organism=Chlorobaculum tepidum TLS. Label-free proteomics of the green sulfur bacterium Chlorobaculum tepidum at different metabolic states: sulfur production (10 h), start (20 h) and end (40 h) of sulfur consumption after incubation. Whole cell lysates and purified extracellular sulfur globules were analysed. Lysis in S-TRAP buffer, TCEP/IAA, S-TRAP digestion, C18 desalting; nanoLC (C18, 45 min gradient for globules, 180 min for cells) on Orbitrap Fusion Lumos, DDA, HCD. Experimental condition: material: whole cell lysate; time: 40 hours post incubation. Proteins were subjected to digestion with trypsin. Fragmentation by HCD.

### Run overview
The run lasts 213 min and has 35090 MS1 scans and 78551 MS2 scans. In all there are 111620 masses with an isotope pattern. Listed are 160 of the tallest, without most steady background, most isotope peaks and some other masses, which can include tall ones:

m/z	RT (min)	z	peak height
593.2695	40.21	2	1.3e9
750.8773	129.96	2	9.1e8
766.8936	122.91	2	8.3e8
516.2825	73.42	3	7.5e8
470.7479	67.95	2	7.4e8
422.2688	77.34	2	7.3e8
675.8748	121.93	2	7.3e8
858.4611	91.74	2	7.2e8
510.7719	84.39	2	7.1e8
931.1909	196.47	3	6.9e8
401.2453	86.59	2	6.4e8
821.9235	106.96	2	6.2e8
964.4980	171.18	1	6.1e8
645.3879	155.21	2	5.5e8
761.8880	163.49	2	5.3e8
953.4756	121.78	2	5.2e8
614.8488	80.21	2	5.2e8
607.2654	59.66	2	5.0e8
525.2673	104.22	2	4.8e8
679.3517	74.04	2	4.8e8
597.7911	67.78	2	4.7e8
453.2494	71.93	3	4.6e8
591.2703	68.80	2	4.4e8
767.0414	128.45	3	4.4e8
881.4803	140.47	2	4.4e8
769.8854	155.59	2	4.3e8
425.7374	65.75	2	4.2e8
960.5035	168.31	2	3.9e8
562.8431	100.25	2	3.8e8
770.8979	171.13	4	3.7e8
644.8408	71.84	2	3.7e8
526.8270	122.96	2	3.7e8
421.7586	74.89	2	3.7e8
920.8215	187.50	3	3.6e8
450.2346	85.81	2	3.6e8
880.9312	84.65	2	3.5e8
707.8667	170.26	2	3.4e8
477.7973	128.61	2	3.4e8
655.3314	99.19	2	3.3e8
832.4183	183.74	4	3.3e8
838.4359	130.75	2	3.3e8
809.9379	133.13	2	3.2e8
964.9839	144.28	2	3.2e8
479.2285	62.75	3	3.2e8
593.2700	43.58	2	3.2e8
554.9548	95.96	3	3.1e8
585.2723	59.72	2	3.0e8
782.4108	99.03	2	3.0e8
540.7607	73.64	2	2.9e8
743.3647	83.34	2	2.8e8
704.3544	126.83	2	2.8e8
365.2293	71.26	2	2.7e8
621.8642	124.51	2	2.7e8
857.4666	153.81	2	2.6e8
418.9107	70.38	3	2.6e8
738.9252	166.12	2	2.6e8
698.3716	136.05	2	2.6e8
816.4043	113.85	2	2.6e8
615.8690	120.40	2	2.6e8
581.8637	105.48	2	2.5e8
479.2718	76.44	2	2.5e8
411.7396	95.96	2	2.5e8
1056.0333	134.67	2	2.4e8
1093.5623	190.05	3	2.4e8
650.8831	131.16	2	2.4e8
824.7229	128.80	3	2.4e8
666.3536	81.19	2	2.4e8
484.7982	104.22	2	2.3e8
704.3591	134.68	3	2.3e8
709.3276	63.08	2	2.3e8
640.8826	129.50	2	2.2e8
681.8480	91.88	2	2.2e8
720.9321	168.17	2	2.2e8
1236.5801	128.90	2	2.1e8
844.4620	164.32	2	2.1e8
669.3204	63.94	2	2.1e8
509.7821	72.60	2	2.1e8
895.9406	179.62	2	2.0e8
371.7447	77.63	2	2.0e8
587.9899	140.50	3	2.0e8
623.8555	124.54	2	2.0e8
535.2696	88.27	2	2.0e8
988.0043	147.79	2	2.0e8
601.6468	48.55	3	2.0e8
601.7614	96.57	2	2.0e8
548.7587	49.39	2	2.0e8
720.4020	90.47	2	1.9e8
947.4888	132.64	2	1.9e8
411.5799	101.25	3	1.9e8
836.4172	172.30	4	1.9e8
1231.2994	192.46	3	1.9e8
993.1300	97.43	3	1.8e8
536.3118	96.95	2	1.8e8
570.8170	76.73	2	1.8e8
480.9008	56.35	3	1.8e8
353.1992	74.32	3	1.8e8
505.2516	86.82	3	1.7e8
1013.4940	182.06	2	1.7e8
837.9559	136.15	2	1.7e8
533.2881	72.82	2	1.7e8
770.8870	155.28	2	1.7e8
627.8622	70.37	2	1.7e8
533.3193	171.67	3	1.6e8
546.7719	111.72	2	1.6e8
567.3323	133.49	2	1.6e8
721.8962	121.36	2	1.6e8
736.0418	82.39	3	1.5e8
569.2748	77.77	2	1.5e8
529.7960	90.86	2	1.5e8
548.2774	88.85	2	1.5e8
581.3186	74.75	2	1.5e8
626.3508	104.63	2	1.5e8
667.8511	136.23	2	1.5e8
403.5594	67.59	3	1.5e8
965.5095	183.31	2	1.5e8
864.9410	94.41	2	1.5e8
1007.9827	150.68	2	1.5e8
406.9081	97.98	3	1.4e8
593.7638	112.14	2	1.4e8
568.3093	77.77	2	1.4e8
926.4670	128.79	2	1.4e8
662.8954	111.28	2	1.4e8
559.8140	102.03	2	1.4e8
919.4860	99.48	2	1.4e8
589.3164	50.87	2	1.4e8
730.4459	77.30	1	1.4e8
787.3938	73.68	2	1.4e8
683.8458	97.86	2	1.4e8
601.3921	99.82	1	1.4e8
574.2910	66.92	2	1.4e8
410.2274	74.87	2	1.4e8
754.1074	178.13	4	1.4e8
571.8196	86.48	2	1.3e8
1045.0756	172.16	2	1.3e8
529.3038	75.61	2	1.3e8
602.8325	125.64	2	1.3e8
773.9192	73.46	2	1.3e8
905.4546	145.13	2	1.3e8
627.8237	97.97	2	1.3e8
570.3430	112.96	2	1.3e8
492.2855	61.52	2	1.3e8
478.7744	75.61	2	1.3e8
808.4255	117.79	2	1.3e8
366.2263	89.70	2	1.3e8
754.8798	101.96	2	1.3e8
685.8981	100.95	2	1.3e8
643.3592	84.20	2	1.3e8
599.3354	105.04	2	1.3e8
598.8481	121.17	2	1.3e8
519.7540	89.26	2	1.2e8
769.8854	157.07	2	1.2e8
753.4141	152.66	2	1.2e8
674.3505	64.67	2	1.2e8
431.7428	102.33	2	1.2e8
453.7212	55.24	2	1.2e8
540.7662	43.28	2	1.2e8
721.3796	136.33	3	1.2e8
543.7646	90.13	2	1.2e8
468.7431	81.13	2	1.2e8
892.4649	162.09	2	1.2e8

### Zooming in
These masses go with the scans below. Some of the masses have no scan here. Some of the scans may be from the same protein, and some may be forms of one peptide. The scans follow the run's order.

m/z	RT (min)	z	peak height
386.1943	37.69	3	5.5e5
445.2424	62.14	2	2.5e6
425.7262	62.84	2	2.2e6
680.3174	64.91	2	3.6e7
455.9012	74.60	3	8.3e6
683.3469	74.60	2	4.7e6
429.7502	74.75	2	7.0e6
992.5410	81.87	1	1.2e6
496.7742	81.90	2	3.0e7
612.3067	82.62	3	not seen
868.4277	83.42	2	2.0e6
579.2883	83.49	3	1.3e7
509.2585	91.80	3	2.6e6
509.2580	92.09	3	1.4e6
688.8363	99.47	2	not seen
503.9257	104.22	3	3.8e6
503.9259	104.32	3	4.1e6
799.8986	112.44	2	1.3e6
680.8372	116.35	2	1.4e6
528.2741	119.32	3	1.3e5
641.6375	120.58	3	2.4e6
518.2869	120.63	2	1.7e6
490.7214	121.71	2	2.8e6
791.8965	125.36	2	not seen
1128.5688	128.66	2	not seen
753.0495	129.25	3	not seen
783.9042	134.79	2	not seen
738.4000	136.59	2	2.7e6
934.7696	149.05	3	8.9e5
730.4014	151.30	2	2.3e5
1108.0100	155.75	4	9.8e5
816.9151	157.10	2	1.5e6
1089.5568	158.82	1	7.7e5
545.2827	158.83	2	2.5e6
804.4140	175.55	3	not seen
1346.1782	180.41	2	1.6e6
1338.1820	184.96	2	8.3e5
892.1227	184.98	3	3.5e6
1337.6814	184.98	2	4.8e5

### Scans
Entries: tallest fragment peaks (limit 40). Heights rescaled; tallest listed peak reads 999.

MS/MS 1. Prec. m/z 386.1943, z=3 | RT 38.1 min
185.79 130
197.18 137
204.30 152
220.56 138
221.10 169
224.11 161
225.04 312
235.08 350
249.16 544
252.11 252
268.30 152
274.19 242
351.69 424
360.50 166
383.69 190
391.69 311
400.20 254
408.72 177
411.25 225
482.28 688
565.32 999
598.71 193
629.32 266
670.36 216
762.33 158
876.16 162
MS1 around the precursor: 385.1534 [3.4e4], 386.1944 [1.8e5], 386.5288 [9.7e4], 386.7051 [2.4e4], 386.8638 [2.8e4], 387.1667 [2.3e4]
What each peak is: [(274.19, "y(2)"), (411.25, "y(3)"), (482.28, "y(4)"), (629.32, "y(5)"), (383.69, "y(6)^2"), (565.32, "y(5)-CH4SO"), (351.69, "y(6)-CH4SO^2"), (249.16, "a(2)")]
Matches:
1) YINHM[Oxidation]AHVR 0.99
From: Vitamin B12-dependent ribonucleotide reductase (CT0578, Q8KEV4)

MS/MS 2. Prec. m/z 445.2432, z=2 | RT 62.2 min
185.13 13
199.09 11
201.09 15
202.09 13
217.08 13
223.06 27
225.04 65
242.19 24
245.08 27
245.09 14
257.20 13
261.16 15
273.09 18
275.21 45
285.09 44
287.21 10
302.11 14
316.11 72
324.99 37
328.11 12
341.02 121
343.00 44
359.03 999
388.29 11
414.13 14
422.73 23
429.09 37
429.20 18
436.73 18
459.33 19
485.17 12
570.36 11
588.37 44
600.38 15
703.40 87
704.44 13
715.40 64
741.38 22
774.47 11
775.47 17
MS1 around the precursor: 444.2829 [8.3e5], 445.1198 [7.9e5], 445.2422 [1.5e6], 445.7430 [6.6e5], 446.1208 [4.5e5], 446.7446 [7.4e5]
What each peak is: [(275.21, "y(2)"), (388.29, "y(3)"), (459.33, "y(4)"), (588.37, "y(5)"), (703.40, "y(6)"), (302.11, "b(2)"), (257.20, "y(2)-H2O"), (570.36, "y(5)-H2O"), (436.73, "precursor-NH3^2")]
Matches:
1) WDEALKK 0.90
From: Vitamin B12-dependent ribonucleotide reductase (CT0578, Q8KEV4)

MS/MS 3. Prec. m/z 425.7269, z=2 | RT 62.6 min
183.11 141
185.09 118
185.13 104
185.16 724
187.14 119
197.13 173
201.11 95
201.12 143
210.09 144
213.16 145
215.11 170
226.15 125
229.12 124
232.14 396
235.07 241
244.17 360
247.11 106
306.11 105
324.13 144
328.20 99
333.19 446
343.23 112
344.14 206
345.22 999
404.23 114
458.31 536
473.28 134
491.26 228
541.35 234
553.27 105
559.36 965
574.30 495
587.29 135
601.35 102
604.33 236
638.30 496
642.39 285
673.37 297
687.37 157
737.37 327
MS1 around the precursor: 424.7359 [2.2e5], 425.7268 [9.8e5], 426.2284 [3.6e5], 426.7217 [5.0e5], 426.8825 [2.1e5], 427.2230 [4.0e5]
What each peak is: [(333.19, "y(2)"), (404.23, "y(3)"), (491.26, "y(4)"), (638.30, "y(5)"), (737.37, "y(6)"), (213.16, "b(2)"), (574.30, "y(5)-CH4SO"), (673.37, "y(6)-CH4SO"), (185.16, "a(2)"), (306.11, "internal M[Oxidation]SA")]
Matches:
1) IVM[Oxidation]SAWK 0.95
From: Vitamin B12-dependent ribonucleotide reductase (CT0578, Q8KEV4)

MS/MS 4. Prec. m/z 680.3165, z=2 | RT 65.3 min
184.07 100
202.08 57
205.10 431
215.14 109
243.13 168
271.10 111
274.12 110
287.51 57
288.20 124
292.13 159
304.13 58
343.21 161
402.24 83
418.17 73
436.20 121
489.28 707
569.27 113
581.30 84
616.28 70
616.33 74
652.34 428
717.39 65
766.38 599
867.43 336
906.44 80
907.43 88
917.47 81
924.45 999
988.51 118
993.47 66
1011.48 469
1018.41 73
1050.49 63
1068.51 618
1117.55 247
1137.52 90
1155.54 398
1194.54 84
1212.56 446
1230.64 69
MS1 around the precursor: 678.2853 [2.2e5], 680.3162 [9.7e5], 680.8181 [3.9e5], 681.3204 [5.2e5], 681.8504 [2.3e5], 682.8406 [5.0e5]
What each peak is: [(288.20, "y(2)"), (402.24, "y(3)"), (489.28, "y(4)"), (652.34, "y(5)"), (766.38, "y(6)"), (867.43, "y(7)"), (924.45, "y(8)"), (1011.48, "y(9)"), (1068.51, "y(10)"), (1155.54, "y(11)"), (1212.56, "y(12)"), (205.10, "b(2)"), (292.13, "b(3)"), (906.44, "y(8)-H2O"), (907.43, "y(8)-NH3"), (993.47, "y(9)-H2O"), (1050.49, "y(10)-H2O"), (1137.52, "y(11)-H2O"), (569.27, "y(11)-H2O^2"), (1194.54, "y(12)-H2O"), (274.12, "b(3)-H2O"), (418.17, "b(5)-H2O"), (184.07, "internal SN-H2O"), (202.08, "internal SN")]
Matches:
1) FGSGSGTNYSNLR 0.99
From: Vitamin B12-dependent ribonucleotide reductase (CT0578, Q8KEV4)

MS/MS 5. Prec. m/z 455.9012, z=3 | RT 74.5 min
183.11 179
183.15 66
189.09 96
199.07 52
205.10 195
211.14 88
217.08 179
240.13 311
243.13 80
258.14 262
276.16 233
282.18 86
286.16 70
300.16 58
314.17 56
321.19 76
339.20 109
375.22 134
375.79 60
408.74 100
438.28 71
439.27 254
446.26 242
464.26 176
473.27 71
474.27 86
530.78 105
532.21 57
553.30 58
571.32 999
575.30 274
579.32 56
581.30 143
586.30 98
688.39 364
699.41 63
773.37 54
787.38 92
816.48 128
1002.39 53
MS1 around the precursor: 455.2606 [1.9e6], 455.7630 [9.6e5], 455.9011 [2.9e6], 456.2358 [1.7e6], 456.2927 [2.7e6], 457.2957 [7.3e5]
What each peak is: [(276.16, "y(2)"), (375.22, "y(3)"), (446.26, "y(4)"), (575.30, "y(5)"), (688.39, "y(6)"), (816.48, "y(7)"), (408.74, "y(7)^2"), (473.27, "y(8)^2"), (530.78, "y(9)^2"), (581.30, "y(10)^2"), (205.10, "b(2)"), (258.14, "y(2)-H2O"), (464.26, "y(8)-H2O^2"), (532.21, "b(5)-H2O"), (189.09, "internal TD-CO"), (199.07, "internal TD-H2O"), (217.08, "internal TD"), (243.13, "internal IE"), (300.16, "internal EAV"), (314.17, "internal IEA")]
Matches:
1) GFTDEKIEAVEK 0.99
From: Vitamin B12-dependent ribonucleotide reductase (CT0578, Q8KEV4)

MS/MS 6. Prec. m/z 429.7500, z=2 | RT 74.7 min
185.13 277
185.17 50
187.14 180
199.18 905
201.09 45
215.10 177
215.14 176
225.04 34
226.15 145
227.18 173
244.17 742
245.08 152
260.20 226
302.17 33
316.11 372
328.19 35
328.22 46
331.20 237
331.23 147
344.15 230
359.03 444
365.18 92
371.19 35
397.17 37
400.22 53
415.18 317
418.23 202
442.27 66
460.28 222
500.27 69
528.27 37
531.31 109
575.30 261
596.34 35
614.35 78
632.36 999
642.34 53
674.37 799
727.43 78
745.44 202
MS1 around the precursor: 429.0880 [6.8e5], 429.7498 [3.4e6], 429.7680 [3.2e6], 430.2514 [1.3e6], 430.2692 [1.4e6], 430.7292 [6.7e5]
What each peak is: [(260.20, "y(2)"), (331.23, "y(3)"), (460.28, "y(4)"), (575.30, "y(5)"), (674.37, "y(6)"), (185.13, "b(2)"), (528.27, "b(5)"), (442.27, "y(4)-H2O"), (500.27, "a(5)"), (316.11, "internal DEA"), (328.19, "internal IVD"), (344.15, "internal VDE"), (415.18, "internal VDEA")]
Matches:
1) AIVDEALK 0.99
From: Vitamin B12-dependent ribonucleotide reductase (CT0578, Q8KEV4)
Likely interfering peptide: IITLSSPK (2+), giving b(2) 227.18, y(2) 244.17, b(3) 328.22, y(3) 331.20, y(4) 418.23, y(5) 531.31, y(6) 632.36, y(7) 745.44

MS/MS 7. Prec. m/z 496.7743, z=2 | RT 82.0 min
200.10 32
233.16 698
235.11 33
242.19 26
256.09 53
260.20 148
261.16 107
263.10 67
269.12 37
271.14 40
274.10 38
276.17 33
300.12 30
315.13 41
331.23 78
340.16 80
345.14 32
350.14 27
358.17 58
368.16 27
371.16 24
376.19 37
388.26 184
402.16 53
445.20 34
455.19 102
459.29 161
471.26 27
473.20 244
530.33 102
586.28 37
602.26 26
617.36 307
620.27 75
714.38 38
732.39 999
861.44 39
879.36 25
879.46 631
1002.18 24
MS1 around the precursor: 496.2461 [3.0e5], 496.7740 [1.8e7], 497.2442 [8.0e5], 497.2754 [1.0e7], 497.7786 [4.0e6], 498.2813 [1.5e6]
What each peak is: [(260.20, "y(2)"), (331.23, "y(3)"), (388.26, "y(4)"), (459.29, "y(5)"), (530.33, "y(6)"), (617.36, "y(7)"), (732.39, "y(8)"), (879.46, "y(9)"), (261.16, "b(2)"), (376.19, "b(3)"), (242.19, "y(2)-H2O"), (714.38, "y(8)-H2O"), (861.44, "y(9)-H2O"), (358.17, "b(3)-H2O"), (233.16, "a(2)"), (200.10, "internal AAG"), (235.11, "internal FD-CO"), (256.09, "internal DSA-H2O"), (263.10, "internal FD"), (271.14, "internal AAGA"), (274.10, "internal DSA"), (345.14, "internal DSAA"), (350.14, "internal FDS")]
Matches:
1) IFDSAAGAIK 0.99
From: Vitamin B12-dependent ribonucleotide reductase (CT0578, Q8KEV4)

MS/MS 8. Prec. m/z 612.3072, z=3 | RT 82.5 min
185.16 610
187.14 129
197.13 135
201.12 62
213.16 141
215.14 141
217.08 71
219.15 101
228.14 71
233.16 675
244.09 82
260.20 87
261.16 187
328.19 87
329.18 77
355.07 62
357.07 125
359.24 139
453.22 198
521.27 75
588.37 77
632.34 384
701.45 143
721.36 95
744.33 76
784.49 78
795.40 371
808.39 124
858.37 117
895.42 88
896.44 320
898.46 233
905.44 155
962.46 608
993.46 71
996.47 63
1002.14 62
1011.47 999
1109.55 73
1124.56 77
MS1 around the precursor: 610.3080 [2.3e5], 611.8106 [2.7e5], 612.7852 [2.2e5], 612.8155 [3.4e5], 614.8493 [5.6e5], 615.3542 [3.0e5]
What each peak is: [(260.20, "y(2)"), (187.14, "y(3)^2"), (588.37, "y(5)"), (701.45, "y(6)"), (744.33, "b(7)"), (858.37, "b(8)"), (784.49, "y(7)-CH4SO")]
Matches:
1) GGTDRQENEM[Oxidation]LNTLIK 0.90
From: Vitamin B12-dependent ribonucleotide reductase (CT0578, Q8KEV4)
Likely interfering peptide: VIDTYGTDALR (2+), giving b(2) 213.16, b(3) 328.19, y(3) 359.24, y(6) 632.34, y(7) 795.40, y(8) 896.44, y(9) 1011.47, y(10) 1124.56

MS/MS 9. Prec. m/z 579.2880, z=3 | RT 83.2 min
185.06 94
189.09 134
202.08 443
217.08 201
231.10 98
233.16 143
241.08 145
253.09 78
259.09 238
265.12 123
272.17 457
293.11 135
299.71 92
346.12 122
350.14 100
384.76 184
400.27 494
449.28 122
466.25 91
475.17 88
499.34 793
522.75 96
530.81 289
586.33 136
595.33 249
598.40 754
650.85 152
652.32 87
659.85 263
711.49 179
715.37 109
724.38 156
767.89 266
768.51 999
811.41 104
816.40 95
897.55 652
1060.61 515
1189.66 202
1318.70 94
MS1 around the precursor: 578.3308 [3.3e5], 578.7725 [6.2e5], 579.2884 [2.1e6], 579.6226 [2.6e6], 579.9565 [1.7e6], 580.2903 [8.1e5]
What each peak is: [(272.17, "y(2)"), (400.27, "y(3)"), (499.34, "y(4)"), (598.40, "y(5)"), (299.71, "y(5)^2"), (711.49, "y(6)"), (768.51, "y(7)"), (384.76, "y(7)^2"), (897.55, "y(8)"), (449.28, "y(8)^2"), (1060.61, "y(9)"), (530.81, "y(9)^2"), (1189.66, "y(10)"), (595.33, "y(10)^2"), (1318.70, "y(11)"), (659.85, "y(11)^2"), (724.38, "y(12)^2"), (767.89, "y(13)^2"), (811.41, "y(14)^2"), (202.08, "b(2)"), (586.33, "y(10)-H2O^2"), (650.85, "y(11)-H2O^2"), (715.37, "y(12)-H2O^2"), (185.06, "b(2)-NH3"), (189.09, "internal SE-CO"), (217.08, "internal SE"), (231.10, "internal EE-CO"), (241.08, "internal EE-H2O"), (259.09, "internal EE"), (265.12, "internal EY-CO"), (293.11, "internal EY"), (346.12, "internal SEE"), (350.14, "internal YEG"), (475.17, "internal SEEE")]
Matches:
1) NSSEEEYEGLVVKPR 0.99
From: Vitamin B12-dependent ribonucleotide reductase (CT0578, Q8KEV4)

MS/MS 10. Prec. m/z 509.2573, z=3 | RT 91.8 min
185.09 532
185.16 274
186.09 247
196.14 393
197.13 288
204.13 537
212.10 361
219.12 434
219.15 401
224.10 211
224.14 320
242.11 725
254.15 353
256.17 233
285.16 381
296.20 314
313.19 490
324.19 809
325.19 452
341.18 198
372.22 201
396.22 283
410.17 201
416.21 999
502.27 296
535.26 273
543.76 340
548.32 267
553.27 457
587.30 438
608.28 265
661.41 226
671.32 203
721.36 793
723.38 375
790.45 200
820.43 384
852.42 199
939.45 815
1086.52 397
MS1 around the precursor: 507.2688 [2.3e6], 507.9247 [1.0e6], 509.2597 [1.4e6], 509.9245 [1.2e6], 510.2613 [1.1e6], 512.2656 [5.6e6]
What each peak is: [(587.30, "y(5)"), (939.45, "b(8)"), (296.20, "b(3)-CH4SO"), (219.12, "a(2)")]
Matches:
1) M[Oxidation]VIVDIDHPDVEK 0.60
From: Vitamin B12-dependent ribonucleotide reductase (CT0578, Q8KEV4), if the peptide is right

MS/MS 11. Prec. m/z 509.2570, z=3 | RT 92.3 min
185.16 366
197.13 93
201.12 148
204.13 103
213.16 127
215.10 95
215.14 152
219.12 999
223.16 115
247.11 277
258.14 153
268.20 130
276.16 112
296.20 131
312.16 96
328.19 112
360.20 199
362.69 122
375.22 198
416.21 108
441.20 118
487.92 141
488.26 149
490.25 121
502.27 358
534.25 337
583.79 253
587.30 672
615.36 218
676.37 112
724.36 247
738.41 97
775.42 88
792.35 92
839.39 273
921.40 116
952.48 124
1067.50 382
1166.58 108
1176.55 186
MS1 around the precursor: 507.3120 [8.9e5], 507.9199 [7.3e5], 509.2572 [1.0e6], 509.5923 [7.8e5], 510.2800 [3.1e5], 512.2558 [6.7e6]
What each peak is: [(276.16, "y(2)"), (375.22, "y(3)"), (490.25, "y(4)"), (587.30, "y(5)"), (724.36, "y(6)"), (362.69, "y(6)^2"), (839.39, "y(7)"), (952.48, "y(8)"), (1067.50, "y(9)"), (534.25, "y(9)^2"), (1166.58, "y(10)"), (583.79, "y(10)^2"), (247.11, "b(2)"), (360.20, "b(3)"), (258.14, "y(2)-H2O"), (296.20, "b(3)-CH4SO"), (738.41, "b(7)-CH4SO"), (219.12, "a(2)"), (487.92, "precursor-CH4SO^3"), (185.16, "internal VI-CO"), (213.16, "internal VI"), (215.10, "internal VD"), (312.16, "internal PDV"), (328.19, "internal IVD"), (441.20, "internal PDVE"), (488.26, "precursor-CH4SO^3 13C")]
Matches:
1) M[Oxidation]VIVDIDHPDVEK 0.99
From: Vitamin B12-dependent ribonucleotide reductase (CT0578, Q8KEV4)

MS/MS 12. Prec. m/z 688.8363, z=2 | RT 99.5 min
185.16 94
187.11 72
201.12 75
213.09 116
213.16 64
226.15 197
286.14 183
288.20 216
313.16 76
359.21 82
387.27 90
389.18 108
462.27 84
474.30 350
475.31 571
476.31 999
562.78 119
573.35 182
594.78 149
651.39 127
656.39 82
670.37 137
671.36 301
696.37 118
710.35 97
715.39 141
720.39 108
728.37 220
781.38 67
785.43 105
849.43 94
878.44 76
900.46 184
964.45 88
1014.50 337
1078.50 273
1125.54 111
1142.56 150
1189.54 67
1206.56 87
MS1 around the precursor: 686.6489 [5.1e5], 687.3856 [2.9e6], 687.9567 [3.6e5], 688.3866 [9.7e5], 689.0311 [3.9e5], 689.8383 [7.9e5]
What each peak is: [(288.20, "y(2)"), (387.27, "y(3)"), (573.35, "y(4)"), (720.39, "y(5)"), (849.43, "y(6)"), (964.45, "y(7)"), (1078.50, "y(8)"), (1206.56, "y(9)"), (656.39, "y(5)-CH4SO"), (785.43, "y(6)-CH4SO"), (900.46, "y(7)-CH4SO"), (1014.50, "y(8)-CH4SO"), (1142.56, "y(9)-CH4SO"), (1189.54, "y(9)-NH3"), (594.78, "y(9)-H2O^2")]
Matches:
1) AVQNDEM[Oxidation]WVLR 0.99
From: Vitamin B12-dependent ribonucleotide reductase (CT0578, Q8KEV4)

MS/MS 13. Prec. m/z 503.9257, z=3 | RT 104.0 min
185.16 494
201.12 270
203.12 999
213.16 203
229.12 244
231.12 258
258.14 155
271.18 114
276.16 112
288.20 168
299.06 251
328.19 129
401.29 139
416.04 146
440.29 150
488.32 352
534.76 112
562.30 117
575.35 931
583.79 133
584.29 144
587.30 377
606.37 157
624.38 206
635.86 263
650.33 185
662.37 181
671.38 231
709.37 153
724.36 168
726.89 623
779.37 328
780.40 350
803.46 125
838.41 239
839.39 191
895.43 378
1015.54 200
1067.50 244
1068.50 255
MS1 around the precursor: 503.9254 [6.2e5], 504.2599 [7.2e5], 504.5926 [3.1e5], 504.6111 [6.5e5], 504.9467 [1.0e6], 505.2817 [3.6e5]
Relative to scan 11, the neutral mass is about 15.99 Da lighter. Shared peaks include scan 11's y(2), y(5), y(6), y(7), y(9) and y(10)^2. Shifted by that mass: scan 11's b(2) to 231.12.
What each peak is: [(276.16, "y(2)"), (587.30, "y(5)"), (724.36, "y(6)"), (839.39, "y(7)"), (1067.50, "y(9)"), (583.79, "y(10)^2"), (231.12, "b(2)"), (671.38, "b(6)"), (258.14, "y(2)-H2O"), (203.12, "a(2)"), (328.19, "internal IVD"), (584.29, "y(10)^2 13C"), (1068.50, "y(9) 13C")]
Matches:
1) MVIVDIDHPDVEK 0.99
From: Vitamin B12-dependent ribonucleotide reductase (CT0578, Q8KEV4)
Likely interfering peptide: LDAFNGPFK (2+), giving b(2) 229.12, y(5) 562.30, y(6) 709.37, y(7) 780.40, y(8) 895.43

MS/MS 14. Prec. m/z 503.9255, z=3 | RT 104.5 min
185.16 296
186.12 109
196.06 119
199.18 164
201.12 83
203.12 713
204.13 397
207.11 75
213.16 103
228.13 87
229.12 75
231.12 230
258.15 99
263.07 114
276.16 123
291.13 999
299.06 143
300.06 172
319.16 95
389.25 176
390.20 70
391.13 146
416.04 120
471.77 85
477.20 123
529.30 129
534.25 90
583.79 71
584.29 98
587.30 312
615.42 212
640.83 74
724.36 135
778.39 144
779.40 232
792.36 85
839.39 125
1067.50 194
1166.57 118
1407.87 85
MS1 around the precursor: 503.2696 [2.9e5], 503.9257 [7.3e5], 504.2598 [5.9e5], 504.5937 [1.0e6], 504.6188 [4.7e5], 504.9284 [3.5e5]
The same precursor as scan 13. The peaks in common include scan 13's b(2), y(2), y(5), y(6), y(7), y(9) and y(10)^2.
What each peak is: [(276.16, "y(2)"), (587.30, "y(5)"), (724.36, "y(6)"), (839.39, "y(7)"), (1067.50, "y(9)"), (534.25, "y(9)^2"), (1166.57, "y(10)"), (583.79, "y(10)^2"), (231.12, "b(2)"), (258.15, "y(2)-H2O"), (203.12, "a(2)"), (584.29, "y(10)^2 13C")]
Matches:
1) MVIVDIDHPDVEK 0.99
From: Vitamin B12-dependent ribonucleotide reductase (CT0578, Q8KEV4)

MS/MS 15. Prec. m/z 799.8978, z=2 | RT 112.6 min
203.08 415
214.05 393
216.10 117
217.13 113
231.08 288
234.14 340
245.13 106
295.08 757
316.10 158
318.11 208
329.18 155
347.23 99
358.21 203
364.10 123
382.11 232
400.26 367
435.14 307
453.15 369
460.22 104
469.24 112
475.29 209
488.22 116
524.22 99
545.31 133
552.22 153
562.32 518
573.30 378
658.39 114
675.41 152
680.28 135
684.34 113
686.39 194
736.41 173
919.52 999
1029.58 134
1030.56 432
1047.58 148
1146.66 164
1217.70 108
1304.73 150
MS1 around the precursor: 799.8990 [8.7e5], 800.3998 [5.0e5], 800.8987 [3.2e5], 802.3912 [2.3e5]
What each peak is: [(234.14, "y(2)"), (347.23, "y(3)"), (475.29, "y(5)"), (562.32, "y(6)"), (675.41, "y(7)"), (919.52, "y(9)"), (1047.58, "y(10)"), (1146.66, "y(11)"), (1217.70, "y(12)"), (1304.73, "y(13)"), (295.08, "b(2)"), (382.11, "b(3)"), (453.15, "b(4)"), (552.22, "b(5)"), (680.28, "b(6)"), (400.26, "y(4)-H2O"), (1029.58, "y(10)-H2O"), (1030.56, "y(10)-NH3"), (231.08, "b(2)-CH4SO"), (318.11, "b(3)-CH4SO"), (364.10, "b(3)-H2O"), (435.14, "b(4)-H2O"), (488.22, "b(5)-CH4SO"), (524.22, "a(5)"), (216.10, "internal SGA"), (217.13, "internal PF-CO"), (245.13, "internal PF"), (329.18, "internal ISGA"), (358.21, "internal PFI"), (573.30, "internal PFISGA")]
Matches:
1) M[Oxidation]M[Oxidation]SAVQPFISGAISK 0.99
From: Vitamin B12-dependent ribonucleotide reductase (CT0578, Q8KEV4)

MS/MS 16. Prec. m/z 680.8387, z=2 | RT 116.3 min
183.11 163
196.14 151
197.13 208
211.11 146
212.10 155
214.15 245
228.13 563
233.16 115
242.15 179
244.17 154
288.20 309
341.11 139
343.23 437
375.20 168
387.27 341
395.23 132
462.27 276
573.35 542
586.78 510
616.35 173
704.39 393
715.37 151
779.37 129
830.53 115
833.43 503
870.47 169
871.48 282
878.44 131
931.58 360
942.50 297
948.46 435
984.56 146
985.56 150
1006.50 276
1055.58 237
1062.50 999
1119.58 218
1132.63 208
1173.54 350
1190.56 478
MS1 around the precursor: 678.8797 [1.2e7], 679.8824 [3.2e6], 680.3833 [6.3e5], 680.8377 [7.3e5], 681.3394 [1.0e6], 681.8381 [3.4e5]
Relative to scan 12, the neutral mass is about 16.00 Da lighter. Shared peaks include scan 12's y(2), y(3) and y(4). Moved by the same mass: scan 12's y(5) to 704.39, y(6) to 833.43, y(7) to 948.46, y(8) to 1062.50, y(9) to 1190.56.
What each peak is: [(288.20, "y(2)"), (387.27, "y(3)"), (573.35, "y(4)"), (704.39, "y(5)"), (833.43, "y(6)"), (948.46, "y(7)"), (1062.50, "y(8)"), (1190.56, "y(9)"), (1173.54, "y(9)-NH3"), (586.78, "y(9)-H2O^2"), (228.13, "internal VQ")]
Matches:
1) AVQNDEMWVLR 0.99
From: Vitamin B12-dependent ribonucleotide reductase (CT0578, Q8KEV4)
Likely interfering peptide: QLIGAVTNM[Oxidation]IER (2+), giving b(2) 242.15, y(6) 779.37, y(7) 878.44, y(9) 1006.50, y(10) 1119.58

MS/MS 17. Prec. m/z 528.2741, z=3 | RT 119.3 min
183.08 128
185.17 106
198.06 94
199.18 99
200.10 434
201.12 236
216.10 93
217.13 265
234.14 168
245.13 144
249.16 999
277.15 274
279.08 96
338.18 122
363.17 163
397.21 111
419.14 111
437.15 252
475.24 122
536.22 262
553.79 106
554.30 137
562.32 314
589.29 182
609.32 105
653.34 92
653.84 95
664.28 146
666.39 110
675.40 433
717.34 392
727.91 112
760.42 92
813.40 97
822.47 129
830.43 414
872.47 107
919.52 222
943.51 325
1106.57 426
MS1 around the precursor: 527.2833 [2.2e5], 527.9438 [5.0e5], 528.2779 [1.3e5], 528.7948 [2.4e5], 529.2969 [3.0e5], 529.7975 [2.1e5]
What each peak is: [(234.14, "y(2)"), (562.32, "y(6)"), (675.40, "y(7)"), (822.47, "y(8)"), (919.52, "y(9)"), (279.08, "b(2)"), (437.15, "b(4)"), (536.22, "b(5)"), (664.28, "b(6)"), (201.12, "y(4)-NH3^2"), (419.14, "b(4)-H2O"), (216.10, "internal SGA")]
Matches:
1) M[Oxidation]MSAVQPFISGAISK 0.45
2) MM[Oxidation]SAVQPFISGAISK 0.45
From: Vitamin B12-dependent ribonucleotide reductase (CT0578, Q8KEV4)
Likely interfering peptide: YIAQYLLQNHYR (3+), giving b(2) 277.15, y(2) 338.18, y(3) 475.24, y(4) 589.29, y(5) 717.34, y(6) 830.43, y(7) 943.51, y(8) 1106.57

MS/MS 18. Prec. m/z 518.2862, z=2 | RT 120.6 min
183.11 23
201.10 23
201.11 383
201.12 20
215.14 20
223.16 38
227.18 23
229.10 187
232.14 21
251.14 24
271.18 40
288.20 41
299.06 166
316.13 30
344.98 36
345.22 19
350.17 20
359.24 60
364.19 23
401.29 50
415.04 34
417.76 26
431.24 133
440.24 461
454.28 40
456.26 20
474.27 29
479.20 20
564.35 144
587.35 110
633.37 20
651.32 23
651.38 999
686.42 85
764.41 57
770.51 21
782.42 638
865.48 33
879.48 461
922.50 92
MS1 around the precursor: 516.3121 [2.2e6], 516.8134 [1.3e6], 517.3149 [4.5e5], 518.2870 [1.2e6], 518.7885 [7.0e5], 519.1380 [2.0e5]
What each peak is: [(288.20, "y(2)"), (401.29, "y(3)"), (564.35, "y(4)"), (651.38, "y(5)"), (782.42, "y(6)"), (879.48, "y(7)"), (440.24, "y(7)^2"), (271.18, "y(2)-NH3"), (764.41, "y(6)-H2O"), (431.24, "y(7)-H2O^2"), (201.11, "internal PM-CO"), (227.18, "internal IL"), (229.10, "internal PM"), (316.13, "internal PMS"), (364.19, "internal SYI"), (479.20, "internal PMSY")]
Matches:
1) GVPMSYILR 0.99
From: Vitamin B12-dependent ribonucleotide reductase (CT0578, Q8KEV4)

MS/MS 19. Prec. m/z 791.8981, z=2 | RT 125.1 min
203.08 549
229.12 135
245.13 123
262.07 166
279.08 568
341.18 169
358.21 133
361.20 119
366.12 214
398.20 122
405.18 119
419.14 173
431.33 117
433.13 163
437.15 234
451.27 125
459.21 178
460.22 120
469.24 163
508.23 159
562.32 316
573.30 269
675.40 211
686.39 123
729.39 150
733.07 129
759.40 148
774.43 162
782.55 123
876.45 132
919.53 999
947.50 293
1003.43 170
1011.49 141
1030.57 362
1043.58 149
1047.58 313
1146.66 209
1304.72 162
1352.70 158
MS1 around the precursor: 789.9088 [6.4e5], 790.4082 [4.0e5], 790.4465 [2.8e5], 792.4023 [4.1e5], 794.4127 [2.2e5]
What each peak is: [(562.32, "y(6)"), (675.40, "y(7)"), (919.53, "y(9)"), (1047.58, "y(10)"), (1304.72, "y(13)"), (279.08, "b(2)"), (366.12, "b(3)"), (437.15, "b(4)"), (1030.57, "y(10)-NH3"), (419.14, "b(4)-H2O"), (245.13, "internal PF"), (358.21, "internal PFI"), (405.18, "internal M[Oxidation]SAV"), (573.30, "internal PFISGA")]
Matches:
1) MM[Oxidation]SAVQPFISGAISK 0.50
2) M[Oxidation]MSAVQPFISGAISK 0.40
From: Vitamin B12-dependent ribonucleotide reductase (CT0578, Q8KEV4)

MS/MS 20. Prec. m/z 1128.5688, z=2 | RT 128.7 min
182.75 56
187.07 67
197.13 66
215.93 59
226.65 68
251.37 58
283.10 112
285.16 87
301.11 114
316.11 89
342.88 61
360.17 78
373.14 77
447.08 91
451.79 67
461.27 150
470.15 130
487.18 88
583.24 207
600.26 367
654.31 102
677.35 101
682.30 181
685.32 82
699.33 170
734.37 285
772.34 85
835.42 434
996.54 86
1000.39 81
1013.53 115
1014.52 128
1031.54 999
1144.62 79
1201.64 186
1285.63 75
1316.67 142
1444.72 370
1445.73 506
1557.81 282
What each peak is: [(461.27, "y(4)"), (677.35, "y(6)"), (734.37, "y(7)"), (835.42, "y(8)"), (1031.54, "y(10)"), (1144.62, "y(11)"), (1201.64, "y(12)"), (1316.67, "y(13)"), (1444.72, "y(15)"), (1557.81, "y(16)"), (187.07, "b(2)"), (316.11, "b(3)"), (373.14, "b(4)"), (487.18, "b(5)"), (600.26, "b(6)"), (699.33, "b(7)"), (1013.53, "y(10)-H2O"), (470.15, "b(5)-NH3"), (583.24, "b(6)-NH3"), (682.30, "b(7)-NH3"), (197.13, "internal PV"), (283.10, "internal EGN-H2O"), (285.16, "internal GNL"), (301.11, "internal EGN"), (1014.52, "y(10)-H2O 13C"), (1445.73, "y(15) 13C")]
Matches:
1) DAEGNLVIGADGLPVTGSENSIK 0.99
From: Vitamin B12-dependent ribonucleotide reductase (CT0578, Q8KEV4)

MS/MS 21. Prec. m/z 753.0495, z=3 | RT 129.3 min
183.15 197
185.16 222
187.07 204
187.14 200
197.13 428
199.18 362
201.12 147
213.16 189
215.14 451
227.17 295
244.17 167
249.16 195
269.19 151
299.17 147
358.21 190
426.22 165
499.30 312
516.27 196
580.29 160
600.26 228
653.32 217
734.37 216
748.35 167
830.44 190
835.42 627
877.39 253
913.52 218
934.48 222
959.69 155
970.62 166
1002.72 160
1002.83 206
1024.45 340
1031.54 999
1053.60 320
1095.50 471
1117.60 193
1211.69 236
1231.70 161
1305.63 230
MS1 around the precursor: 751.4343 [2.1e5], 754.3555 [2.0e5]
What each peak is: [(734.37, "y(7)"), (835.42, "y(8)"), (934.48, "y(9)"), (1031.54, "y(10)"), (516.27, "y(10)^2"), (187.07, "b(2)"), (600.26, "b(6)"), (1095.50, "b(12)-NH3"), (1305.63, "b(14)-NH3")]
Matches:
1) DAEGNLVIGADGLPVTGSENSIK at M+1 0.90
From: Vitamin B12-dependent ribonucleotide reductase (CT0578, Q8KEV4)

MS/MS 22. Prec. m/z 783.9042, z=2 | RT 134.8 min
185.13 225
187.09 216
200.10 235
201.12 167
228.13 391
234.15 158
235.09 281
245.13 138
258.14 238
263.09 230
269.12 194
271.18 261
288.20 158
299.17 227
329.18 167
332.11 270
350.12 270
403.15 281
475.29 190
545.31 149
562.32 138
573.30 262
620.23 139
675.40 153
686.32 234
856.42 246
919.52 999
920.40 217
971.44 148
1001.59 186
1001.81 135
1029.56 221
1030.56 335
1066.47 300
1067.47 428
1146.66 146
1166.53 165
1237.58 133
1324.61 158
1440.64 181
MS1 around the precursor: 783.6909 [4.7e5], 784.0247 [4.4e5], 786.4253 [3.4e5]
Compared with scan 15, this peptide measures about 31.99 Da lighter. Shared peaks include scan 15's y(2), y(5), y(6), y(7), y(9) and y(11). Moved by the same mass: scan 15's b(2) to 263.09, b(3) to 350.12.
What each peak is: [(234.15, "y(2)"), (475.29, "y(5)"), (562.32, "y(6)"), (675.40, "y(7)"), (919.52, "y(9)"), (1146.66, "y(11)"), (263.09, "b(2)"), (350.12, "b(3)"), (1029.56, "y(10)-H2O"), (1030.56, "y(10)-NH3"), (332.11, "b(3)-H2O"), (403.15, "b(4)-H2O"), (235.09, "a(2)"), (258.14, "internal SAV"), (299.17, "internal AVQ"), (329.18, "internal ISGA"), (573.30, "internal PFISGA")]
Matches:
1) MMSAVQPFISGAISK 0.99
From: Vitamin B12-dependent ribonucleotide reductase (CT0578, Q8KEV4)

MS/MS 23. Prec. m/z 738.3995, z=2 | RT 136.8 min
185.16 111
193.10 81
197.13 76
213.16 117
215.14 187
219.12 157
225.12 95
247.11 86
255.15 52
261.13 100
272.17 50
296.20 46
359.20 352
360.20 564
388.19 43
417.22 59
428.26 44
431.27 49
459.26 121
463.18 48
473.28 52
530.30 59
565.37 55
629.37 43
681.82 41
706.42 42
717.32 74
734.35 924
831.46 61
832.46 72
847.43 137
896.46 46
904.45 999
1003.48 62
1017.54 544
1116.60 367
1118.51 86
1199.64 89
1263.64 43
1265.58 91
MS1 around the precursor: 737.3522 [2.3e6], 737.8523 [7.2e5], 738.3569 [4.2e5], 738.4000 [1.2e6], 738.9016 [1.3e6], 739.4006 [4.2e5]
What each peak is: [(272.17, "y(2)"), (359.20, "y(3)"), (734.35, "y(6)"), (847.43, "y(7)"), (904.45, "y(8)"), (1017.54, "y(9)"), (1116.60, "y(10)"), (1263.64, "y(11)"), (213.16, "b(2)"), (360.20, "b(3)"), (459.26, "b(4)"), (629.37, "b(6)"), (255.15, "y(2)-NH3"), (717.32, "y(6)-NH3"), (1199.64, "y(11)-CH4SO"), (296.20, "b(3)-CH4SO"), (565.37, "b(6)-CH4SO"), (185.16, "a(2)"), (431.27, "a(4)"), (219.12, "internal M[Oxidation]V-CO"), (247.11, "internal M[Oxidation]V"), (261.13, "internal LM[Oxidation]"), (417.22, "internal M[Oxidation]VLG"), (463.18, "internal PYDS"), (473.28, "internal LM[Oxidation]VL")]
Matches:
1) VLM[Oxidation]VLGIPYDSPR 0.99
From: Vitamin B12-dependent ribonucleotide reductase (CT0578, Q8KEV4)

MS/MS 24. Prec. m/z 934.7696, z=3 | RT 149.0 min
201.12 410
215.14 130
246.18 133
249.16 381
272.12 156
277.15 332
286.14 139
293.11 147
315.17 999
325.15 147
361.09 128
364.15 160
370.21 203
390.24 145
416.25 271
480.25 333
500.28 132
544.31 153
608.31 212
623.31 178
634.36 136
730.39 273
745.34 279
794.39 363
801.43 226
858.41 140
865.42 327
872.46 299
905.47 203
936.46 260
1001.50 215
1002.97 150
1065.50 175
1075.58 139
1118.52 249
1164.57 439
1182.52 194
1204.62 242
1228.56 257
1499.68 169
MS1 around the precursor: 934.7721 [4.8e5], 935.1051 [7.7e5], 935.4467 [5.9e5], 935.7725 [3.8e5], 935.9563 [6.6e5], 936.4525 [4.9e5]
What each peak is: [(246.18, "y(2)"), (480.25, "y(4)"), (608.31, "y(5)"), (794.39, "y(6)"), (865.42, "y(7)"), (936.46, "y(8)"), (1065.50, "y(9)"), (1228.56, "y(10)"), (1499.68, "y(13)"), (201.12, "b(2)"), (315.17, "b(3)"), (416.25, "y(4)-CH4SO"), (544.31, "y(5)-CH4SO"), (730.39, "y(6)-CH4SO"), (801.43, "y(7)-CH4SO"), (872.46, "y(8)-CH4SO"), (1001.50, "y(9)-CH4SO"), (1164.57, "y(10)-CH4SO"), (272.12, "internal PSS"), (286.14, "internal IGD"), (364.15, "internal YEA")]
Matches:
1) TVNMPSSATTAEIGDVYEAAWQSM[Oxidation]VK 0.90
From: Vitamin B12-dependent ribonucleotide reductase (CT0578, Q8KEV4)

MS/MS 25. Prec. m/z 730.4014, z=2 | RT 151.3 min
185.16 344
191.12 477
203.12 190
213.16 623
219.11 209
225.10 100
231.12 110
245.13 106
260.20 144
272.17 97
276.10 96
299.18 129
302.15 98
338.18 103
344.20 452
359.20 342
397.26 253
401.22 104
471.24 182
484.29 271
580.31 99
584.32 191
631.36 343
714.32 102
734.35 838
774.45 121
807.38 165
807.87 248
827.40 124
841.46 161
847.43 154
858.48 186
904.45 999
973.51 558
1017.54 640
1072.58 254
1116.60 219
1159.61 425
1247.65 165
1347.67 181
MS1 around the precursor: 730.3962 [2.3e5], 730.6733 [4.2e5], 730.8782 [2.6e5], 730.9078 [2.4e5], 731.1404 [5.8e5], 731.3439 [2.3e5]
Relative to scan 23, this peptide measures about 16.00 Da lighter. Recurring here: scan 23's b(2), y(2), y(3), y(6), y(7), y(8), y(9) and y(10). Moved by the same mass: that scan's b(3) to 344.20, y(11) to 1247.65.
What each peak is: [(272.17, "y(2)"), (359.20, "y(3)"), (734.35, "y(6)"), (847.43, "y(7)"), (904.45, "y(8)"), (1017.54, "y(9)"), (1116.60, "y(10)"), (1247.65, "y(11)"), (213.16, "b(2)"), (344.20, "b(3)"), (185.16, "a(2)"), (203.12, "internal MV-CO"), (231.12, "internal MV"), (245.13, "internal LM"), (401.22, "internal MVLG")]
Matches:
1) VLMVLGIPYDSPR 0.99
From: Vitamin B12-dependent ribonucleotide reductase (CT0578, Q8KEV4)

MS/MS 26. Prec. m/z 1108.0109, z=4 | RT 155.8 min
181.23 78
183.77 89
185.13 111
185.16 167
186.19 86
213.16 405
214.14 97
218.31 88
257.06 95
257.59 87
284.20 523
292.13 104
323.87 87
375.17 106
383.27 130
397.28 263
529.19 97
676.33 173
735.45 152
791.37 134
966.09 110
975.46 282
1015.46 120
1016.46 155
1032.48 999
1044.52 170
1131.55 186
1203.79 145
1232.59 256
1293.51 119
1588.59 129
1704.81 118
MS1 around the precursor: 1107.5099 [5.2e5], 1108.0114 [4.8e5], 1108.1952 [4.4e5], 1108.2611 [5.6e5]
What each peak is: [(975.46, "y(9)"), (1032.48, "y(10)"), (1131.55, "y(11)"), (1232.59, "y(12)"), (213.16, "b(2)"), (284.20, "b(3)"), (397.28, "b(4)"), (1015.46, "y(10)-NH3"), (185.16, "a(2)"), (185.13, "internal LA"), (292.13, "internal YQ"), (1016.46, "y(10)-NH3 13C")]
Matches:
1) VLALVEQGYTTLDFEEYDTHYESEAYQTVGGQNSNNSVR at M+2 0.55
From: Vitamin B12-dependent ribonucleotide reductase (CT0578, Q8KEV4), if the peptide is right

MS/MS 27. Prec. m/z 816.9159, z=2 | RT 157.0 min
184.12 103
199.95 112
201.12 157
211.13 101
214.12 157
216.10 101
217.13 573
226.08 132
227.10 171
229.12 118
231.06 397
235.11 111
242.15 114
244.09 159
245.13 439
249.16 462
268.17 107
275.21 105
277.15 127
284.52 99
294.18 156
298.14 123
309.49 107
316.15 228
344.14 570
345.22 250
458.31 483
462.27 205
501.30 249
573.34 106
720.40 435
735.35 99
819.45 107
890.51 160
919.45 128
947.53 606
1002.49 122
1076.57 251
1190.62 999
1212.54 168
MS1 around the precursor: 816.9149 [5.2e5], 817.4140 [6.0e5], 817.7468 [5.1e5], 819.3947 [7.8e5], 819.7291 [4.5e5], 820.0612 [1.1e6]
What each peak is: [(345.22, "y(3)"), (458.31, "y(4)"), (573.34, "y(5)"), (720.40, "y(6)"), (890.51, "y(8)"), (947.53, "y(9)"), (1076.57, "y(10)"), (1190.62, "y(11)"), (231.06, "b(2)"), (344.14, "b(3)"), (316.15, "a(3)"), (201.12, "internal DL-CO"), (214.12, "internal VN"), (216.10, "internal NE-CO"), (226.08, "internal NE-H2O"), (229.12, "internal DL"), (244.09, "internal NE")]
Matches:
1) DDLVNEGGIFDLAVR 0.99
From: Vitamin B12-dependent ribonucleotide reductase (CT0578, Q8KEV4)

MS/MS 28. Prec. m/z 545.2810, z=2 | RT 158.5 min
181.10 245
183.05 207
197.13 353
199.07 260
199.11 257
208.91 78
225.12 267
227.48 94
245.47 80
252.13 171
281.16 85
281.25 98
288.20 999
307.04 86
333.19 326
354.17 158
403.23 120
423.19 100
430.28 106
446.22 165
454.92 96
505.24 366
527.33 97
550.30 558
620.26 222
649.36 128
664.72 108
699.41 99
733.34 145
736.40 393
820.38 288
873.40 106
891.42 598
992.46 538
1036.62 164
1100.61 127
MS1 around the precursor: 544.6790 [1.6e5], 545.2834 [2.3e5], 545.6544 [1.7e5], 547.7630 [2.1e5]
What each peak is: [(288.20, "y(2)"), (403.23, "y(3)"), (550.30, "y(4)"), (649.36, "y(5)"), (736.40, "y(6)"), (225.12, "b(2)"), (354.17, "b(3)"), (423.19, "b(4)-H2O"), (197.13, "a(2)")]
Matches:
1) [Gln->pyro-Glu]-QLESVFDIR 0.99
From: Vitamin B12-dependent ribonucleotide reductase (CT0578, Q8KEV4)

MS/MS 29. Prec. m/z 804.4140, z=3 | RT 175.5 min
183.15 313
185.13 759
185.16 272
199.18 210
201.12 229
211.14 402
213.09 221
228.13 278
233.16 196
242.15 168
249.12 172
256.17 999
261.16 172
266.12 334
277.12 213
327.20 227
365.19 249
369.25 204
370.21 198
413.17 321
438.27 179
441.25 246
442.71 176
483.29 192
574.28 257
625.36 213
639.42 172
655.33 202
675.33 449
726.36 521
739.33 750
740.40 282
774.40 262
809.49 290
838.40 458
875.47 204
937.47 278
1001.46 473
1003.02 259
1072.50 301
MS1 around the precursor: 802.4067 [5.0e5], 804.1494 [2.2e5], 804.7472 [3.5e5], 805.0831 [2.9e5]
What each peak is: [(365.19, "y(3)"), (739.33, "y(7)"), (838.40, "y(8)"), (1001.46, "y(9)"), (1072.50, "y(10)"), (185.13, "b(2)"), (256.17, "b(3)"), (369.25, "b(4)"), (809.49, "b(10)"), (201.12, "y(2)-NH3"), (574.28, "y(6)-CH4SO"), (675.33, "y(7)-CH4SO"), (774.40, "y(8)-CH4SO"), (228.13, "internal GGI"), (242.15, "internal IAG")]
Matches:
1) ALAIAGGIAAIMTGQAYVTSADM[Oxidation]AK 0.90
From: Vitamin B12-dependent ribonucleotide reductase (CT0578, Q8KEV4)

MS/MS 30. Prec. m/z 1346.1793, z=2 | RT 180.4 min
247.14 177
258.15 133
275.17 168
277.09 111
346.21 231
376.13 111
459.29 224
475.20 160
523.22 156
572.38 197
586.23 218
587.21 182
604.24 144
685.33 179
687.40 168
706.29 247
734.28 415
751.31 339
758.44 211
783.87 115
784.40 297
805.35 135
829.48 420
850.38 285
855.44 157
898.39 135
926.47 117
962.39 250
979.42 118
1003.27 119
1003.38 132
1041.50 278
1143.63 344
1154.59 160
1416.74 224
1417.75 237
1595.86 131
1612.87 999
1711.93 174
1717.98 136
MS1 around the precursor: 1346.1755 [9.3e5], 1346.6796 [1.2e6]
What each peak is: [(275.17, "y(2)"), (346.21, "y(3)"), (459.29, "y(4)"), (572.38, "y(5)"), (687.40, "y(6)"), (758.44, "y(7)"), (829.48, "y(8)"), (1143.63, "y(11)"), (1416.74, "y(13)"), (1612.87, "y(15)"), (1711.93, "y(16)"), (247.14, "b(2)"), (523.22, "b(4)"), (751.31, "b(6)"), (850.38, "b(7)"), (979.42, "b(8)"), (258.15, "y(2)-NH3"), (734.28, "b(6)-NH3"), (962.39, "b(8)-NH3"), (277.09, "internal EM[Oxidation]"), (376.13, "internal M[Oxidation]NN"), (475.20, "internal M[Oxidation]NNV"), (685.33, "internal PVSWSQ"), (1417.75, "y(13) 13C")]
Matches:
1) VFEM[Oxidation]NNVEVPVSWSQVAADILAQK at M+1 0.99
From: Vitamin B12-dependent ribonucleotide reductase (CT0578, Q8KEV4)

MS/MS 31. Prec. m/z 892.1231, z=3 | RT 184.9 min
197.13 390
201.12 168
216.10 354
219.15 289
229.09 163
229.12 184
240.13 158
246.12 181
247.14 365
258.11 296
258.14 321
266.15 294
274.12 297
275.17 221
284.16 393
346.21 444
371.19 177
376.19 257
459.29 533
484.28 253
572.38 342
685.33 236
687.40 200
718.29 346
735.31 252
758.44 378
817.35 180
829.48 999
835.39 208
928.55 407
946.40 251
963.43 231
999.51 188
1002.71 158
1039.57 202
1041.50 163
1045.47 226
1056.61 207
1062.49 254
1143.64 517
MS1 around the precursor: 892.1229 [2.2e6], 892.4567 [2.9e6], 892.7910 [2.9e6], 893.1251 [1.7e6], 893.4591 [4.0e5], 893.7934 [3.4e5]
What each peak is: [(275.17, "y(2)"), (346.21, "y(3)"), (459.29, "y(4)"), (572.38, "y(5)"), (687.40, "y(6)"), (758.44, "y(7)"), (829.48, "y(8)"), (928.55, "y(9)"), (1056.61, "y(10)"), (1143.64, "y(11)"), (247.14, "b(2)"), (376.19, "b(3)"), (735.31, "b(6)"), (963.43, "b(8)"), (1062.49, "b(9)"), (258.14, "y(2)-NH3"), (718.29, "b(6)-NH3"), (817.35, "b(7)-NH3"), (946.40, "b(8)-NH3"), (1045.47, "b(9)-NH3"), (219.15, "a(2)"), (197.13, "internal VP"), (201.12, "internal VE-CO"), (216.10, "internal SQ"), (229.09, "internal NN"), (229.12, "internal VE"), (246.12, "internal SW-CO"), (258.11, "internal AAD"), (266.15, "internal PVS-H2O"), (274.12, "internal SW"), (284.16, "internal PVS"), (371.19, "internal AADI"), (685.33, "internal PVSWSQ")]
Matches:
1) VFEMNNVEVPVSWSQVAADILAQK 0.99
From: Vitamin B12-dependent ribonucleotide reductase (CT0578, Q8KEV4)

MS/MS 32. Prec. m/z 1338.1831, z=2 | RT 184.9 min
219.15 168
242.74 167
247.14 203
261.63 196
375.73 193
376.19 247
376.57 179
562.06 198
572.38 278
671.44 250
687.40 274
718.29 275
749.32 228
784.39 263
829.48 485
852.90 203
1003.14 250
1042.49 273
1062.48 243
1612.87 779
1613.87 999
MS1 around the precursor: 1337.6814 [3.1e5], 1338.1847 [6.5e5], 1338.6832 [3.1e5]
What each peak is: [(572.38, "y(5)"), (687.40, "y(6)"), (829.48, "y(8)"), (1612.87, "y(15)"), (247.14, "b(2)"), (376.19, "b(3)"), (1062.48, "b(9)"), (718.29, "b(6)-NH3"), (219.15, "a(2)"), (1613.87, "y(15) 13C")]
Matches:
1) VFEMNNVEVPVSWSQVAADILAQK at M+1 0.90
From: Vitamin B12-dependent ribonucleotide reductase (CT0578, Q8KEV4)

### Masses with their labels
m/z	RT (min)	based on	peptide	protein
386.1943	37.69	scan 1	YINHM[Oxidation]AHVR	Vitamin B12-dependent ribonucleotide reductase (Q8KEV4)
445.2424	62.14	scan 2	WDEALKK	Vitamin B12-dependent ribonucleotide reductase (Q8KEV4)
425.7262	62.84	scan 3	IVM[Oxidation]SAWK	Vitamin B12-dependent ribonucleotide reductase (Q8KEV4)
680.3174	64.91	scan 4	FGSGSGTNYSNLR	Vitamin B12-dependent ribonucleotide reductase (Q8KEV4)
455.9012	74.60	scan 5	GFTDEKIEAVEK	Vitamin B12-dependent ribonucleotide reductase (Q8KEV4)
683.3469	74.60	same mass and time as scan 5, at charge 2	GFTDEKIEAVEK	Vitamin B12-dependent ribonucleotide reductase (Q8KEV4)
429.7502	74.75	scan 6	AIVDEALK	Vitamin B12-dependent ribonucleotide reductase (Q8KEV4)
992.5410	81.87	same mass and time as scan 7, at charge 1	IFDSAAGAIK	Vitamin B12-dependent ribonucleotide reductase (Q8KEV4)
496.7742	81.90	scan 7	IFDSAAGAIK	Vitamin B12-dependent ribonucleotide reductase (Q8KEV4)
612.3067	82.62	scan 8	GGTDRQENEM[Oxidation]LNTLIK	Vitamin B12-dependent ribonucleotide reductase (Q8KEV4)
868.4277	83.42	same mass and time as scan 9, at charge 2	NSSEEEYEGLVVKPR	Vitamin B12-dependent ribonucleotide reductase (Q8KEV4)
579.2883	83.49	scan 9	NSSEEEYEGLVVKPR	Vitamin B12-dependent ribonucleotide reductase (Q8KEV4)
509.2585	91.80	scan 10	M[Oxidation]VIVDIDHPDVEK (uncertain)	Vitamin B12-dependent ribonucleotide reductase (Q8KEV4), if the peptide is right
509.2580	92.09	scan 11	M[Oxidation]VIVDIDHPDVEK	Vitamin B12-dependent ribonucleotide reductase (Q8KEV4)
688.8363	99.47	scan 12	AVQNDEM[Oxidation]WVLR	Vitamin B12-dependent ribonucleotide reductase (Q8KEV4)
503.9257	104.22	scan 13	MVIVDIDHPDVEK	Vitamin B12-dependent ribonucleotide reductase (Q8KEV4)
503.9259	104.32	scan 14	MVIVDIDHPDVEK	Vitamin B12-dependent ribonucleotide reductase (Q8KEV4)
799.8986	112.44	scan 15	M[Oxidation]M[Oxidation]SAVQPFISGAISK	Vitamin B12-dependent ribonucleotide reductase (Q8KEV4)
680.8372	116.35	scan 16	AVQNDEMWVLR	Vitamin B12-dependent ribonucleotide reductase (Q8KEV4)
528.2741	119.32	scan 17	M[Oxidation]MSAVQPFISGAISK (site uncertain)	Vitamin B12-dependent ribonucleotide reductase (Q8KEV4)
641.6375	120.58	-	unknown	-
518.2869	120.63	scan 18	GVPMSYILR	Vitamin B12-dependent ribonucleotide reductase (Q8KEV4)
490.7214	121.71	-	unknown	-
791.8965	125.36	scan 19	MM[Oxidation]SAVQPFISGAISK (site uncertain)	Vitamin B12-dependent ribonucleotide reductase (Q8KEV4)
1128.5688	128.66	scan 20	DAEGNLVIGADGLPVTGSENSIK	Vitamin B12-dependent ribonucleotide reductase (Q8KEV4)
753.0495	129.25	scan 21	DAEGNLVIGADGLPVTGSENSIK at M+1	Vitamin B12-dependent ribonucleotide reductase (Q8KEV4)
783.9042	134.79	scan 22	MMSAVQPFISGAISK	Vitamin B12-dependent ribonucleotide reductase (Q8KEV4)
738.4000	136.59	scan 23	VLM[Oxidation]VLGIPYDSPR	Vitamin B12-dependent ribonucleotide reductase (Q8KEV4)
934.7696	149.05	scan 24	TVNMPSSATTAEIGDVYEAAWQSM[Oxidation]VK	Vitamin B12-dependent ribonucleotide reductase (Q8KEV4)
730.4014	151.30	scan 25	VLMVLGIPYDSPR	Vitamin B12-dependent ribonucleotide reductase (Q8KEV4)
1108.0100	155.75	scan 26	VLALVEQGYTTLDFEEYDTHYESEAYQTVGGQNSNNSVR at M+2 (uncertain)	Vitamin B12-dependent ribonucleotide reductase (Q8KEV4), if the peptide is right
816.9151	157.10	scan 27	DDLVNEGGIFDLAVR	Vitamin B12-dependent ribonucleotide reductase (Q8KEV4)
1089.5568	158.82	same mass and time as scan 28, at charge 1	[Gln->pyro-Glu]-QLESVFDIR	Vitamin B12-dependent ribonucleotide reductase (Q8KEV4)
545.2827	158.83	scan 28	[Gln->pyro-Glu]-QLESVFDIR	Vitamin B12-dependent ribonucleotide reductase (Q8KEV4)
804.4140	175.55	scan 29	ALAIAGGIAAIMTGQAYVTSADM[Oxidation]AK	Vitamin B12-dependent ribonucleotide reductase (Q8KEV4)
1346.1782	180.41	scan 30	VFEM[Oxidation]NNVEVPVSWSQVAADILAQK at M+1	Vitamin B12-dependent ribonucleotide reductase (Q8KEV4)
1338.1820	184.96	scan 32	VFEMNNVEVPVSWSQVAADILAQK at M+1	Vitamin B12-dependent ribonucleotide reductase (Q8KEV4)
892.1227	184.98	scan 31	VFEMNNVEVPVSWSQVAADILAQK	Vitamin B12-dependent ribonucleotide reductase (Q8KEV4)
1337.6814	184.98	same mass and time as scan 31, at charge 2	VFEMNNVEVPVSWSQVAADILAQK	Vitamin B12-dependent ribonucleotide reductase (Q8KEV4)

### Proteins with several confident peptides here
- Scans 1, 2, 3, 4, 5, 6, 7, 8, 9, 11, 12, 13, 14, 15, 16, 17, 18, 19, 20, 21, 22, 23, 24, 25, 27, 28, 29, 30, 31 and 32: 20 peptides of Vitamin B12-dependent ribonucleotide reductase (CT0578, Q8KEV4). These scans cover residues 10-33, 44-66, 165-179, 186-198, 219-228, 239-251, 279-302, 308-316, 363-373, 393-399, 508-545, 573-587, 606-612, 710-730 and 811-860 of its 1129 residues. Scans 10 and 26 may belong here too.